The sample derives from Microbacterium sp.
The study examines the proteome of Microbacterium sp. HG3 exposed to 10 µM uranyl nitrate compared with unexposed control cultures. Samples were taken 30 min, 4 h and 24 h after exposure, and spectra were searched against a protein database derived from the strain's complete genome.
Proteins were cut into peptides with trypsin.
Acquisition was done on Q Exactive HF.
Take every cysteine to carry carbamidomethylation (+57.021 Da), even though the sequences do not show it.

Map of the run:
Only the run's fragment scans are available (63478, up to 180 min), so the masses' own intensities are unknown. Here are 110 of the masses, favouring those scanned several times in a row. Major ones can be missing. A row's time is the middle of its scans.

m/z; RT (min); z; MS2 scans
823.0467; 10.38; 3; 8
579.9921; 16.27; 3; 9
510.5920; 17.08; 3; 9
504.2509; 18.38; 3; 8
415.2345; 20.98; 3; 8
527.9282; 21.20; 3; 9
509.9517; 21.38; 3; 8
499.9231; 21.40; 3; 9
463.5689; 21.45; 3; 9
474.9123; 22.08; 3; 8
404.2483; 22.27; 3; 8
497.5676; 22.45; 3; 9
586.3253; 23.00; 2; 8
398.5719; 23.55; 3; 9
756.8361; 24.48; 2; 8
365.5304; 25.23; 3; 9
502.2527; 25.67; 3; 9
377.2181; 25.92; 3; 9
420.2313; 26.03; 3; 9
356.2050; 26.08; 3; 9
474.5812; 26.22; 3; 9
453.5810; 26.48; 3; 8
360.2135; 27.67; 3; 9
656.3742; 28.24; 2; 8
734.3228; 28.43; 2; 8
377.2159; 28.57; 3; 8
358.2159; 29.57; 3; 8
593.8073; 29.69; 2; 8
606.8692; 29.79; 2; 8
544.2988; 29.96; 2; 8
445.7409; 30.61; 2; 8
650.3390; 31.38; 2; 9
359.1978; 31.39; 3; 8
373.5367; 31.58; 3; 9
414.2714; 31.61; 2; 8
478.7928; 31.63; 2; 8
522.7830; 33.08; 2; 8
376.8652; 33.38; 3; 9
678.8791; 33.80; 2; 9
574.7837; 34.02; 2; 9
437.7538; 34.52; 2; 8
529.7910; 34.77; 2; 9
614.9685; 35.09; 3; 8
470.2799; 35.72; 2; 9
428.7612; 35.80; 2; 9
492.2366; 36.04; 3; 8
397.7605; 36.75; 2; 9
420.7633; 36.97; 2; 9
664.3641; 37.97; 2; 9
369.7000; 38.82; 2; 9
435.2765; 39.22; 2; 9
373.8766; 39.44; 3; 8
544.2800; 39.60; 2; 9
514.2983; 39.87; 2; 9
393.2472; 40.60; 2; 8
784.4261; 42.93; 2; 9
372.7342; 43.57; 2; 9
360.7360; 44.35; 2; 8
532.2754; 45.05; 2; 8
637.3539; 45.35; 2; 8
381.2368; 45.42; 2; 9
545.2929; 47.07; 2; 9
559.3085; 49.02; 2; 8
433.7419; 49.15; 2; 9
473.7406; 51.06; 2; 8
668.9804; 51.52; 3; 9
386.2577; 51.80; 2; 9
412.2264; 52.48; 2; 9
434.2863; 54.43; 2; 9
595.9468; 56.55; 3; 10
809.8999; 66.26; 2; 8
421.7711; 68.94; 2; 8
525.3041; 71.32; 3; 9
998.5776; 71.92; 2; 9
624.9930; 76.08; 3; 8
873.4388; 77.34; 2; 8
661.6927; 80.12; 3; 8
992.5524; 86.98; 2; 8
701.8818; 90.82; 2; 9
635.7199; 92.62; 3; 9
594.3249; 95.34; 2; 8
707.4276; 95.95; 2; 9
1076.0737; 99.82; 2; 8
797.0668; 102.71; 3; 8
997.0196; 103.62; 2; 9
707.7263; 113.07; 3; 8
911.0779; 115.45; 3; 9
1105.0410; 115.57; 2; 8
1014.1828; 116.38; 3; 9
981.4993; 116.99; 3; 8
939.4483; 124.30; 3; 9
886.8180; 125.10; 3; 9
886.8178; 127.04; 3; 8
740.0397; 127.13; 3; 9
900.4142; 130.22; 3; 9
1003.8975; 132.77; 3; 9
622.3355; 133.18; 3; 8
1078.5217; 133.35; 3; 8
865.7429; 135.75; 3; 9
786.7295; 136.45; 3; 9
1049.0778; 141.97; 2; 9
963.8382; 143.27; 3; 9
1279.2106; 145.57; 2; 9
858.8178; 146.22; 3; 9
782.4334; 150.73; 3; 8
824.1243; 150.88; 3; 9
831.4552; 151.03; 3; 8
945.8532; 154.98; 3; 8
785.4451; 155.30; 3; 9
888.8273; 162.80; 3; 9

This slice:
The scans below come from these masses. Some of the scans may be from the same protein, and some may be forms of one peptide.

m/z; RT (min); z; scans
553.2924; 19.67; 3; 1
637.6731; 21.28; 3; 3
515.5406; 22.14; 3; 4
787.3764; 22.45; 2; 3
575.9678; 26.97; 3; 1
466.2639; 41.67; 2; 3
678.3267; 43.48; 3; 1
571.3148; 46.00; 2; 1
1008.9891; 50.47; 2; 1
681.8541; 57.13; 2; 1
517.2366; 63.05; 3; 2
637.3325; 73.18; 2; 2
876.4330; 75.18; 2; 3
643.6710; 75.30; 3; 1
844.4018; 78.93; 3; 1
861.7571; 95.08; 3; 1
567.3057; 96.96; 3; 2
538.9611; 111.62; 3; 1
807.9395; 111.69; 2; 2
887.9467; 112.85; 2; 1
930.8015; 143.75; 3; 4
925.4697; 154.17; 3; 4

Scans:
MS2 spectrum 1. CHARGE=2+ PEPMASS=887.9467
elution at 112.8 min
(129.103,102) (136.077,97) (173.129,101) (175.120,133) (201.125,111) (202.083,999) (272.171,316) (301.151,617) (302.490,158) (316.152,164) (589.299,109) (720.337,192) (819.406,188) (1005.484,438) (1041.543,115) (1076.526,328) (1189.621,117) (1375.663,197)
Call: SNVVDALAWVMGEQGAK
Assignment confidence: high
Protein: Chromosome segregation protein SMC (smc, A0ACD4B1L5, Microbacterium maritypicum)
Peak assignments: 129.10 [y1-H2O]; 201.13 [y2-NH3]; 202.08 [b2]; 301.15 [b3]; 589.30 [y6]; 720.34 [y7]; 819.41 [y8]; 1005.48 [y9]; 1076.53 [y10]; 1375.66 [y13]

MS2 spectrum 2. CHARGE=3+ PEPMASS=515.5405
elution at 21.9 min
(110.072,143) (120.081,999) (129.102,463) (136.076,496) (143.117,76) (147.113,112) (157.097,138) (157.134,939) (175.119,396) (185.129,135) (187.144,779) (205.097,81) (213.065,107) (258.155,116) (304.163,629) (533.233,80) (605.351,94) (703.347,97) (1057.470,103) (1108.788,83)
Call: unknown

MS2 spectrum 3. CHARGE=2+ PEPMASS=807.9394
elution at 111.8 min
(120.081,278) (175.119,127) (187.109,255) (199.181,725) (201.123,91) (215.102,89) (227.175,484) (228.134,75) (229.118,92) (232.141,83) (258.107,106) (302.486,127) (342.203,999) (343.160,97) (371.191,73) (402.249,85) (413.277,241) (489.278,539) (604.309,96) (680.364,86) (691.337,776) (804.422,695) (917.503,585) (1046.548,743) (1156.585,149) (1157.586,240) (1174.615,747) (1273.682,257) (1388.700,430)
Call: LLDVQELLSDSGLGR
Assignment confidence: high
Protein: Chromosome segregation protein SMC (smc, A0ACD4B1L5, Microbacterium maritypicum)
Peak assignments: 175.12 [y1]; 187.11 [int DV-CO]; 199.18 [a2]; 201.12 [int LS]; 215.10 [int DV]; 227.18 [b2]; 228.13 [int VQ]; 229.12 [int LD]; 232.14 [y2]; 258.11 [int QE]; 342.20 [b3]; 343.16 [int DVQ]; 371.19 [int QEL]; 402.25 [y4]; 489.28 [y5]; 604.31 [y6]; 680.36 [b6-H2O]; 691.34 [y7]; 804.42 [y8]; 917.50 [y9]; 1046.55 [y10]; 1156.59 [y11-H2O]; 1157.59 [y11-NH3]; 1174.62 [y11]; 1273.68 [y12]; 1388.70 [y13]

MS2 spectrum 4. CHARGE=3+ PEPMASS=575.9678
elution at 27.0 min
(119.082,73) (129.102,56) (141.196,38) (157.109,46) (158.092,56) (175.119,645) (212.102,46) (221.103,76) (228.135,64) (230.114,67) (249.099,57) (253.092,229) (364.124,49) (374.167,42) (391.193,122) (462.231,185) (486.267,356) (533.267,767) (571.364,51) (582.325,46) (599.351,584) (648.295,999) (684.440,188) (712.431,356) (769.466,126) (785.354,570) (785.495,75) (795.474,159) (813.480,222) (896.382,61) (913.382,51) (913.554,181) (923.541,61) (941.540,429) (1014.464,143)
Call: RLSELLTQHDAASER
Assignment confidence: high
Peak assignments: 157.11 [y1-H2O]; 158.09 [y1-NH3]; 175.12 [y1]; 212.10 [int TQ-H2O]; 230.11 [int TQ]; 253.09 [int HD]; 374.17 [y3-NH3]; 391.19 [y3]; 462.23 [y4]; 486.27 [b4]; 533.27 [y5]; 582.33 [b5-NH3]; 599.35 [b5]; 648.30 [y6]; 684.44 [a6]; 712.43 [b6]; 785.35 [y7]; 795.47 [b7-H2O]; 813.48 [b7]; 896.38 [y8-NH3]; 941.54 [b8]; 1014.46 [y9]

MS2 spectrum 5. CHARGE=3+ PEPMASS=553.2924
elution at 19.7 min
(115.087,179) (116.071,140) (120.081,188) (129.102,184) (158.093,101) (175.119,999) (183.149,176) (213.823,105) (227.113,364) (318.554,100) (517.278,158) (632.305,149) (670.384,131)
Call: SRLELAAERDAAAER
Assignment confidence: fairly high
Protein: a variant or close relative of Chromosome segregation protein SMC (smc, A0ACD4B1L5, Microbacterium maritypicum)
Peak assignments: 158.09 [y1-NH3]; 175.12 [y1]; 227.11 [b2-NH3]; 517.28 [y5]; 632.31 [y6]; 670.38 [b6]

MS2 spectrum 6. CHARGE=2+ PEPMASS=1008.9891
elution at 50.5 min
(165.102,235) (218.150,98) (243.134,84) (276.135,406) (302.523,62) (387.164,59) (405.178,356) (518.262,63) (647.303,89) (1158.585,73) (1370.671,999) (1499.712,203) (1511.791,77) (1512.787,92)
Call: FQELEPDENPRAELMAK
Assignment confidence: fairly high
Protein: DnaJ domain-containing protein (F6W70_00845, A0AAD3X2F8, Microbacterium maritypicum)
Peak assignments: 218.15 [y2]; 243.13 [int EL]; 276.14 [b2]; 387.16 [b3-H2O]; 405.18 [b3]; 518.26 [b4]; 647.30 [b5]; 1158.59 [y10]; 1370.67 [y12]; 1499.71 [y13]

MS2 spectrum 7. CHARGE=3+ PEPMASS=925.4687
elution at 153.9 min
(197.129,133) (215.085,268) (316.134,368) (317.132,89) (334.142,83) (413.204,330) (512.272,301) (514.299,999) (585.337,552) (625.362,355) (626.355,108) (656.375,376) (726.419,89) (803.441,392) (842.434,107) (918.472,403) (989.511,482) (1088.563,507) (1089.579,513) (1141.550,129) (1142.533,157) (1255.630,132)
Call: PVTDVITDADNLTMTVVADFAAPIER
Assignment confidence: fairly high
Peak assignments: 197.13 [b2]; 316.13 [int TMT-H2O]; 334.14 [int TMT]; 413.20 [b4]; 512.27 [b5]; 514.30 [y4]; 585.34 [y5]; 625.36 [b6]; 656.38 [y6]; 803.44 [y7]; 918.47 [y8]; 989.51 [y9]; 1088.56 [y10]; 1141.55 [b11]

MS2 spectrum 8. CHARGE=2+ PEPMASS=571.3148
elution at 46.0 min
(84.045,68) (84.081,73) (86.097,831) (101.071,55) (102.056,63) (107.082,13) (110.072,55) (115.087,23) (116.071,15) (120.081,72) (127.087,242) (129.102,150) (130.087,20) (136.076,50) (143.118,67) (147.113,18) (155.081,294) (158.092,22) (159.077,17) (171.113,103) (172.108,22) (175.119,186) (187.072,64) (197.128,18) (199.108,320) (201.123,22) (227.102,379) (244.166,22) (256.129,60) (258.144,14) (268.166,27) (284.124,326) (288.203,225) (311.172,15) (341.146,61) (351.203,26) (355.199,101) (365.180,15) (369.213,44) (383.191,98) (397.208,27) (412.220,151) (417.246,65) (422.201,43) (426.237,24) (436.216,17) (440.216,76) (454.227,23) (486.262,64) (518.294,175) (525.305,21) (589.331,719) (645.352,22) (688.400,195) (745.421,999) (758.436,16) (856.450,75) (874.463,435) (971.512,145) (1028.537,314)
Call: IGPEGVATELR
Assignment confidence: high
Peak assignments: 84.05 [Imm-E-H2O]; 86.10 [Imm-L/I]; 102.06 [Imm-E]; 127.09 [int GP-CO]; 143.12 [a2]; 155.08 [int GP]; 158.09 [y1-NH3]; 159.08 [int EG-CO]; 171.11 [b2]; 175.12 [y1]; 187.07 [int EG]; 199.11 [int PE-CO]; 227.10 [int PE]; 268.17 [b3]; 284.12 [int GPE]; 288.20 [y2]; 341.15 [int GPEG]; 369.21 [a4]; 383.19 [int PEGV]; 397.21 [b4]; 417.25 [y3]; 426.24 [a5]; 436.22 [b5-H2O]; 454.23 [b5]; 486.26 [y9^2]; 518.29 [y4]; 589.33 [y5]; 688.40 [y6]; 745.42 [y7]; 856.45 [y8-H2O]; 874.46 [y8]; 971.51 [y9]; 1028.54 [y10]

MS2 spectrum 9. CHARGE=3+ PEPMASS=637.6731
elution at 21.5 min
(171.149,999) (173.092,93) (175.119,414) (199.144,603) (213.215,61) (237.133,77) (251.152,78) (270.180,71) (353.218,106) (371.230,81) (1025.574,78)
Call: VVATVHTATALSDAQRDR
Assignment confidence: low
Peak assignments: 171.15 [a2]; 173.09 [int AT]; 175.12 [y1]; 199.14 [b2]; 237.13 [int VH]; 270.18 [b3]; 353.22 [b4-H2O]; 371.23 [b4]

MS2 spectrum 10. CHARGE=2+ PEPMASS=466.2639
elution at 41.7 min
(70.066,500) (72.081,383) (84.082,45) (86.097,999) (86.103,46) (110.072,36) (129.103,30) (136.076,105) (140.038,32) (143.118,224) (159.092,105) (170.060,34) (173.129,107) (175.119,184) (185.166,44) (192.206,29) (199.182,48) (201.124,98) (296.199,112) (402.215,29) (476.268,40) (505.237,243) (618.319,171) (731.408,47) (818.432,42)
Call: LSLLSGGER
Assignment confidence: high
Protein: Chromosome segregation protein SMC (smc, A0ACD4B1L5, Microbacterium maritypicum)
Peak assignments: 86.10 [Imm-L/I]; 173.13 [a2]; 175.12 [y1]; 201.12 [b2]; 296.20 [b3-H2O]; 505.24 [y5]; 618.32 [y6]; 731.41 [y7]; 818.43 [y8]

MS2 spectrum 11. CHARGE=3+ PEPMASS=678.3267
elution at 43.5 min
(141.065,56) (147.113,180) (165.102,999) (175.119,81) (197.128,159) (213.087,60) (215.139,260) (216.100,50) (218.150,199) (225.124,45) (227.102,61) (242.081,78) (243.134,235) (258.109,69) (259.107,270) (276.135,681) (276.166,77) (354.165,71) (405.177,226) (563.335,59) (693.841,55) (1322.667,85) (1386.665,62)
Relative to scan 6, the neutral mass is about 15.99 Da heavier. The peaks in common include scan 6's b2, b3 and y2. Moved by the same mass: that scan's y12 to 1386.67.
Call: FQELEPDENPRAELM(+15.99)AK
Assignment confidence: fairly high
Protein: DnaJ domain-containing protein (F6W70_00845, A0AAD3X2F8, Microbacterium maritypicum)
Peak assignments: 147.11 [y1]; 213.09 [int PD]; 215.14 [int EL-CO]; 218.15 [y2]; 225.12 [int EL-H2O]; 227.10 [int EP]; 243.13 [int EL]; 258.11 [int QE]; 259.11 [b2-NH3]; 276.14 [b2]; 405.18 [b3]; 693.84 [y12^2]; 1322.67 [y12-CH4SO]; 1386.67 [y12]

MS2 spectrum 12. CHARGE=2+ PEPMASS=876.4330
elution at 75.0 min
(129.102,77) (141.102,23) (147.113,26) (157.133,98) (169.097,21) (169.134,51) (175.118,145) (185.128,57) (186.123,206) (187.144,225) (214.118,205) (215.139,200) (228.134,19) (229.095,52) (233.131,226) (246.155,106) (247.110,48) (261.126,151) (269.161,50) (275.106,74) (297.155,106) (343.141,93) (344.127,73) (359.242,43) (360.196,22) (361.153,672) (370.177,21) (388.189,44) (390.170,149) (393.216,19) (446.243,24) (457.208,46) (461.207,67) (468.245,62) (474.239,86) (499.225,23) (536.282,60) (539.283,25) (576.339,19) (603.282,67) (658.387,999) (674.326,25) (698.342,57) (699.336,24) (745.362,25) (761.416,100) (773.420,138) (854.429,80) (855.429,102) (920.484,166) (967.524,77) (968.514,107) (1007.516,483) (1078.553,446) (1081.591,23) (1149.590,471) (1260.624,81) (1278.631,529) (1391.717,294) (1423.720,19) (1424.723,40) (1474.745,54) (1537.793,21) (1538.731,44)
Call: NVM(+15.99)IEAASFDPTTIAR
Assignment confidence: high
Peak assignments: 157.13 [int IA-CO]; 175.12 [y1]; 185.13 [int IA]; 186.12 [a2]; 187.14 [int TI-CO]; 214.12 [b2]; 215.14 [int TI]; 233.13 [int M(+15.99)I-CO]; 246.16 [y2]; 247.11 [int VM(+15.99)]; 261.13 [int M(+15.99)I]; 297.16 [b3-CH4SO]; 343.14 [b3-H2O]; 344.13 [b3-NH3]; 359.24 [y3]; 360.20 [int VM(+15.99)I]; 361.15 [b3]; 390.17 [int M(+15.99)IE]; 446.24 [a4]; 457.21 [b4-NH3]; 461.21 [int M(+15.99)IEA]; 474.24 [b4]; 539.28 [b5-CH4SO]; 603.28 [b5]; 658.39 [y6]; 674.33 [b6]; 745.36 [b7]; 773.42 [y7]; 920.48 [y8]; 1007.52 [y9]; 1078.55 [y10]; 1149.59 [y11]; 1260.62 [y12-H2O]; 1278.63 [y12]; 1391.72 [y13]; 1474.75 [y14-CH4SO]; 1538.73 [y14]

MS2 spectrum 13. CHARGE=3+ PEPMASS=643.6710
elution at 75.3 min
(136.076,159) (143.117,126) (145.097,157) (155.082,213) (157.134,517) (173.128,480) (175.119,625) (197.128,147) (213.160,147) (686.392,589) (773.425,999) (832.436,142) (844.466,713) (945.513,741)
Call: QAADELATALTASGQQVVR
Assignment confidence: fairly high
Peak assignments: 175.12 [y1]; 686.39 [y6]; 773.43 [y7]; 844.47 [y8]; 945.51 [y9]

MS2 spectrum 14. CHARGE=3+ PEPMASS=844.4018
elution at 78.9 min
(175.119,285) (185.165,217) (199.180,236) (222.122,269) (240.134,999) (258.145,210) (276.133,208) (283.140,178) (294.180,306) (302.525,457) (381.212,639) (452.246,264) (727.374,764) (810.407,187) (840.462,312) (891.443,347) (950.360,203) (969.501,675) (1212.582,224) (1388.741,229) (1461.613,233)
Call: EKDALDKFQDENEELFQASFK
Assignment confidence: fairly high
Peak assignments: 240.13 [b2-H2O]; 258.15 [b2]; 276.13 [int FQ]; 294.18 [y2]; 381.21 [y3]; 452.25 [y4]; 727.37 [y6]; 840.46 [y7]; 969.50 [y8]; 1212.58 [y10]

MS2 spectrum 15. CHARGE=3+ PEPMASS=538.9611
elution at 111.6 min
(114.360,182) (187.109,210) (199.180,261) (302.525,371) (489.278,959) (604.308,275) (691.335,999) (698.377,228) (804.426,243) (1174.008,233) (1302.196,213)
Same neutral mass as scan 3, in a different charge state and at about the same time. Shared peaks include scan 3's y5, y6, y7 and y8.
Call: LLDVQELLSDSGLGR
Assignment confidence: fairly high
Protein: Chromosome segregation protein SMC (smc, A0ACD4B1L5, Microbacterium maritypicum)
Peak assignments: 199.18 [a2]; 489.28 [y5]; 604.31 [y6]; 691.34 [y7]; 698.38 [b6]; 804.43 [y8]

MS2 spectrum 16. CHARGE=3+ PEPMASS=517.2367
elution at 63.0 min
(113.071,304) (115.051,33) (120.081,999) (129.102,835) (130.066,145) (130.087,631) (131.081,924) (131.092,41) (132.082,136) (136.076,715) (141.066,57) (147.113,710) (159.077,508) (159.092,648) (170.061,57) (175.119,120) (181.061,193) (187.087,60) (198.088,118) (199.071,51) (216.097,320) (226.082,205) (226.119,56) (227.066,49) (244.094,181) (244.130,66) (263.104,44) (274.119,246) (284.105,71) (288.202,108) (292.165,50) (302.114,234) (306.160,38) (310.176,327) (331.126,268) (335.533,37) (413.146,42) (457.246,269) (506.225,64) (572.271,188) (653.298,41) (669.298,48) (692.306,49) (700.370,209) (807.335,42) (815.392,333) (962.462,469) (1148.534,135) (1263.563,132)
Call: ASQDWFDKDFYK
Assignment confidence: high
Protein: DnaJ domain-containing protein (F6W70_00845, A0AAD3X2F8, Microbacterium maritypicum)
Peak assignments: 120.08 [Imm-F]; 129.10 [y1-H2O]; 130.09 [y1-NH3]; 131.08 [a2]; 131.09 [y1-NH3 isotope]; 136.08 [Imm-Y]; 141.07 [b2-H2O]; 147.11 [y1]; 159.08 [b2]; 159.09 [Imm-W]; 198.09 [int SQ-H2O]; 216.10 [int SQ]; 244.09 [int QD]; 244.13 [int DK]; 263.10 [int FD]; 274.12 [int DW-CO]; 292.17 [y2-H2O]; 302.11 [int DW]; 310.18 [y2]; 331.13 [int SQD]; 457.25 [y3]; 506.23 [int FDKD]; 572.27 [y4]; 700.37 [y5]; 815.39 [y6]; 962.46 [y7]; 1148.53 [y8]; 1263.56 [y9]

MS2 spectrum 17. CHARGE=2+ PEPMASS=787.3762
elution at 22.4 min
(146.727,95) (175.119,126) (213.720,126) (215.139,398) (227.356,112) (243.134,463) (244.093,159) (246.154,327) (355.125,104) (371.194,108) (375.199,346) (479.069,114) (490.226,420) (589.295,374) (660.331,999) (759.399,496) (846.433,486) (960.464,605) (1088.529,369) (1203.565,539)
Call: LEQDQNSVAVDEAR
Assignment confidence: high
Protein: Chromosome segregation protein SMC (smc, A0ACD4B1L5, Microbacterium maritypicum)
Peak assignments: 175.12 [y1]; 215.14 [a2]; 243.13 [b2]; 244.09 [int QD]; 246.15 [y2]; 371.19 [b3]; 375.20 [y3]; 490.23 [y4]; 589.30 [y5]; 660.33 [y6]; 759.40 [y7]; 846.43 [y8]; 1088.53 [y10]; 1203.57 [y11]

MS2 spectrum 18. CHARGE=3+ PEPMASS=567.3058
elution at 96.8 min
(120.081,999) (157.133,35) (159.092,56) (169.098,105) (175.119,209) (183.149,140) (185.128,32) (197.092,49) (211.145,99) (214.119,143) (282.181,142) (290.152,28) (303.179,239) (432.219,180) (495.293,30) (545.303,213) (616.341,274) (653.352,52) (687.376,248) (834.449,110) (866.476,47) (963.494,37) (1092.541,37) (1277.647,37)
Call: VNPLALEEFAALEQR
Assignment confidence: high
Protein: Chromosome segregation protein SMC (smc, A0ACD4B1L5, Microbacterium maritypicum)
Peak assignments: 120.08 [Imm-F]; 157.13 [int LA-CO]; 175.12 [y1]; 183.15 [int PL-CO]; 185.13 [int LA]; 197.09 [b2-NH3]; 211.15 [int PL]; 214.12 [b2]; 282.18 [int PLA]; 290.15 [int FAA]; 303.18 [y2]; 432.22 [y3]; 495.29 [b5]; 545.30 [y4]; 616.34 [y5]; 653.35 [int PLALEE]; 687.38 [y6]; 834.45 [y7]; 866.48 [b8]; 963.49 [y8]; 1092.54 [y9]

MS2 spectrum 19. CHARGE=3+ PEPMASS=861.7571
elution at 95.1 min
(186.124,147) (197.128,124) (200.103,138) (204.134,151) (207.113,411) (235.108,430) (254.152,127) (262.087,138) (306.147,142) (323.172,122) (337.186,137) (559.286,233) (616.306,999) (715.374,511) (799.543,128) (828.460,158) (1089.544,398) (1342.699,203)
Call: SFAQPTSFVFEPGVTCIVGPNGSGK
Assignment confidence: fairly high
Protein: Chromosome segregation protein SMC (smc, A0ACD4B1L5, Microbacterium maritypicum)
Peak assignments: 186.12 [y2-H2O]; 200.10 [int AQ]; 204.13 [y2]; 207.11 [a2]; 235.11 [b2]; 254.15 [int PGV]; 262.09 [int TC]; 306.15 [b3]; 559.29 [y6]; 616.31 [y7]; 715.37 [y8]; 828.46 [y9]; 1089.54 [y11]; 1342.70 [y14]

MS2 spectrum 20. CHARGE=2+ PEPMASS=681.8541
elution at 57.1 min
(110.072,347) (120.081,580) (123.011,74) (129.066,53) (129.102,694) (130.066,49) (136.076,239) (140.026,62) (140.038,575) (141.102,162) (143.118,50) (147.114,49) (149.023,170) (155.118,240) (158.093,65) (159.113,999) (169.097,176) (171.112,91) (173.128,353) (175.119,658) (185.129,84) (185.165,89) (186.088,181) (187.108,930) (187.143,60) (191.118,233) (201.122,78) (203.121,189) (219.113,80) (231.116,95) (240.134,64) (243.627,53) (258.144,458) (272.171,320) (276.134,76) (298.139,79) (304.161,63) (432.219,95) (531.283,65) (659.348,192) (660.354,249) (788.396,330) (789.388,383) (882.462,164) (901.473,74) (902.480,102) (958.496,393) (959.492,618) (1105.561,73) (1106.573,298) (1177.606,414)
Call: SVAFGLEQVQER
Assignment confidence: high
Protein: Chromosome segregation protein SMC (smc, A0ACD4B1L5, Microbacterium maritypicum)
Peak assignments: 120.08 [Imm-F]; 143.12 [int VA-CO]; 158.09 [y1-NH3]; 159.11 [a2]; 169.10 [b2-H2O]; 171.11 [int VA]; 175.12 [y1]; 187.11 [b2]; 191.12 [int AF-CO]; 219.11 [int AF]; 240.13 [b3-H2O]; 258.14 [b3]; 276.13 [int AFG]; 304.16 [y2]; 432.22 [y3]; 531.28 [y4]; 659.35 [y5]; 788.40 [y6]; 901.47 [y7]; 958.50 [y8]; 1105.56 [y9]

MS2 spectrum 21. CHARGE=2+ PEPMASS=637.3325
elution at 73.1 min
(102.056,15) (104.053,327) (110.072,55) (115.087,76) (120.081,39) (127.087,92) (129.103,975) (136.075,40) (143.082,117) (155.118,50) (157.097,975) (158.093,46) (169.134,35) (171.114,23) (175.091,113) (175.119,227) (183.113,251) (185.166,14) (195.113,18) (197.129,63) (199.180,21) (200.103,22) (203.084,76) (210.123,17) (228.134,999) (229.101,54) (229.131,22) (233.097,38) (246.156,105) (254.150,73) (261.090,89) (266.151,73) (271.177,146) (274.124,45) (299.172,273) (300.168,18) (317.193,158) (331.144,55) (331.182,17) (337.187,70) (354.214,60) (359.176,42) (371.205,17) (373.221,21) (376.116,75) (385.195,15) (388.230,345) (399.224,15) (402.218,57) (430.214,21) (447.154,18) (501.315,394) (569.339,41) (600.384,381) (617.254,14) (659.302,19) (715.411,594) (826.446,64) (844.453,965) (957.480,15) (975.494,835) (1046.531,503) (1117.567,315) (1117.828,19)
Call: GVAAMEDVLAAAR
Assignment confidence: high
Peak assignments: 102.06 [Imm-E]; 104.05 [Imm-M]; 115.09 [int AA-CO]; 129.10 [a2]; 143.08 [int AA]; 157.10 [b2]; 158.09 [y1-NH3]; 171.11 [int VA]; 175.09 [int AM-CO]; 175.12 [y1]; 203.08 [int AM]; 210.12 [b3-H2O]; 228.13 [b3]; 229.13 [y2-NH3]; 233.10 [int ME-CO]; 246.16 [y2]; 261.09 [int ME]; 271.18 [a4]; 274.12 [int AAM]; 299.17 [b4]; 300.17 [y3-NH3]; 317.19 [y3]; 371.21 [y4-NH3]; 376.12 [int MED]; 388.23 [y4]; 399.22 [int DVLA]; 402.22 [a5]; 430.21 [b5]; 447.15 [int AMED]; 501.32 [y5]; 600.38 [y6]; 715.41 [y7]; 826.45 [y8-H2O]; 844.45 [y8]; 957.48 [b10]; 975.49 [y9]; 1046.53 [y10]; 1117.57 [y11]

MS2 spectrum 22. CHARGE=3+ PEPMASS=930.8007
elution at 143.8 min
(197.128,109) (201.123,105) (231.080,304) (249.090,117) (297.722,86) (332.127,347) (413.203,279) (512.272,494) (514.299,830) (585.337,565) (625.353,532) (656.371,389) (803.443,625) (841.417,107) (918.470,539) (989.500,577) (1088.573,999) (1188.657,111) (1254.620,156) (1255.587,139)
Relative to scan 7, this peptide measures about 16.00 Da heavier. Recurring here: scan 7's b6, y4, y5, y6, y7, y8, y9 and y10.
Call: PVTDVITDADNLTM(+15.99)TVVADFAAPIER
Assignment confidence: high
Peak assignments: 197.13 [b2]; 201.12 [int VT]; 231.08 [int TM(+15.99)-H2O]; 249.09 [int TM(+15.99)]; 413.20 [b4]; 512.27 [b5]; 514.30 [y4]; 585.34 [y5]; 625.35 [b6]; 656.37 [y6]; 803.44 [y7]; 841.42 [b8]; 918.47 [y8]; 989.50 [y9]; 1088.57 [y10]; 1254.62 [b12]

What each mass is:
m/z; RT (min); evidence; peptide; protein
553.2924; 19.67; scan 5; SRLELAAERDAAAER; a variant or close relative of smc
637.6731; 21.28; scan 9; VVATVHTATALSDAQRDR (uncertain); -
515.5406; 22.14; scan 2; unlabelled; -
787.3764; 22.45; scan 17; LEQDQNSVAVDEAR; smc
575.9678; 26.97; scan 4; RLSELLTQHDAASER; -
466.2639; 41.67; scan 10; LSLLSGGER; smc
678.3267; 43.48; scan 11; FQELEPDENPRAELM(+15.99)AK; DnaJ domain-containing protein (A0AAD3X2F8)
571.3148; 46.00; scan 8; IGPEGVATELR; -
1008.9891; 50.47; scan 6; FQELEPDENPRAELMAK; DnaJ domain-containing protein (A0AAD3X2F8)
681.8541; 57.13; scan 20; SVAFGLEQVQER; smc
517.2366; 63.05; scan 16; ASQDWFDKDFYK; DnaJ domain-containing protein (A0AAD3X2F8)
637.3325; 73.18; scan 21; GVAAMEDVLAAAR; -
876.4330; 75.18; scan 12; NVM(+15.99)IEAASFDPTTIAR; -
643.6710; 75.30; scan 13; QAADELATALTASGQQVVR; -
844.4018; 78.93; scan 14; EKDALDKFQDENEELFQASFK; -
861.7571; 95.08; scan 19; SFAQPTSFVFEPGVTCIVGPNGSGK; smc
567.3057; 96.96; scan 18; VNPLALEEFAALEQR; smc
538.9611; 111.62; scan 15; LLDVQELLSDSGLGR; smc
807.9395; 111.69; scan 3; LLDVQELLSDSGLGR; smc
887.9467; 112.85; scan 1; SNVVDALAWVMGEQGAK; smc
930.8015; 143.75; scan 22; PVTDVITDADNLTM(+15.99)TVVADFAAPIER; -
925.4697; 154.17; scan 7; PVTDVITDADNLTMTVVADFAAPIER; -

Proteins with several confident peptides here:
- Scans 1, 3, 5, 10, 15, 17, 18, 19 and 20: 8 peptides of Chromosome segregation protein SMC (smc, A0ACD4B1L5, Microbacterium maritypicum) or of its close relatives.
- Scans 6, 11 and 16: 2 peptides of DnaJ domain-containing protein (F6W70_00845, A0AAD3X2F8, Microbacterium maritypicum). These scans cover residues 2-13 and 308-324 of its 327 residues.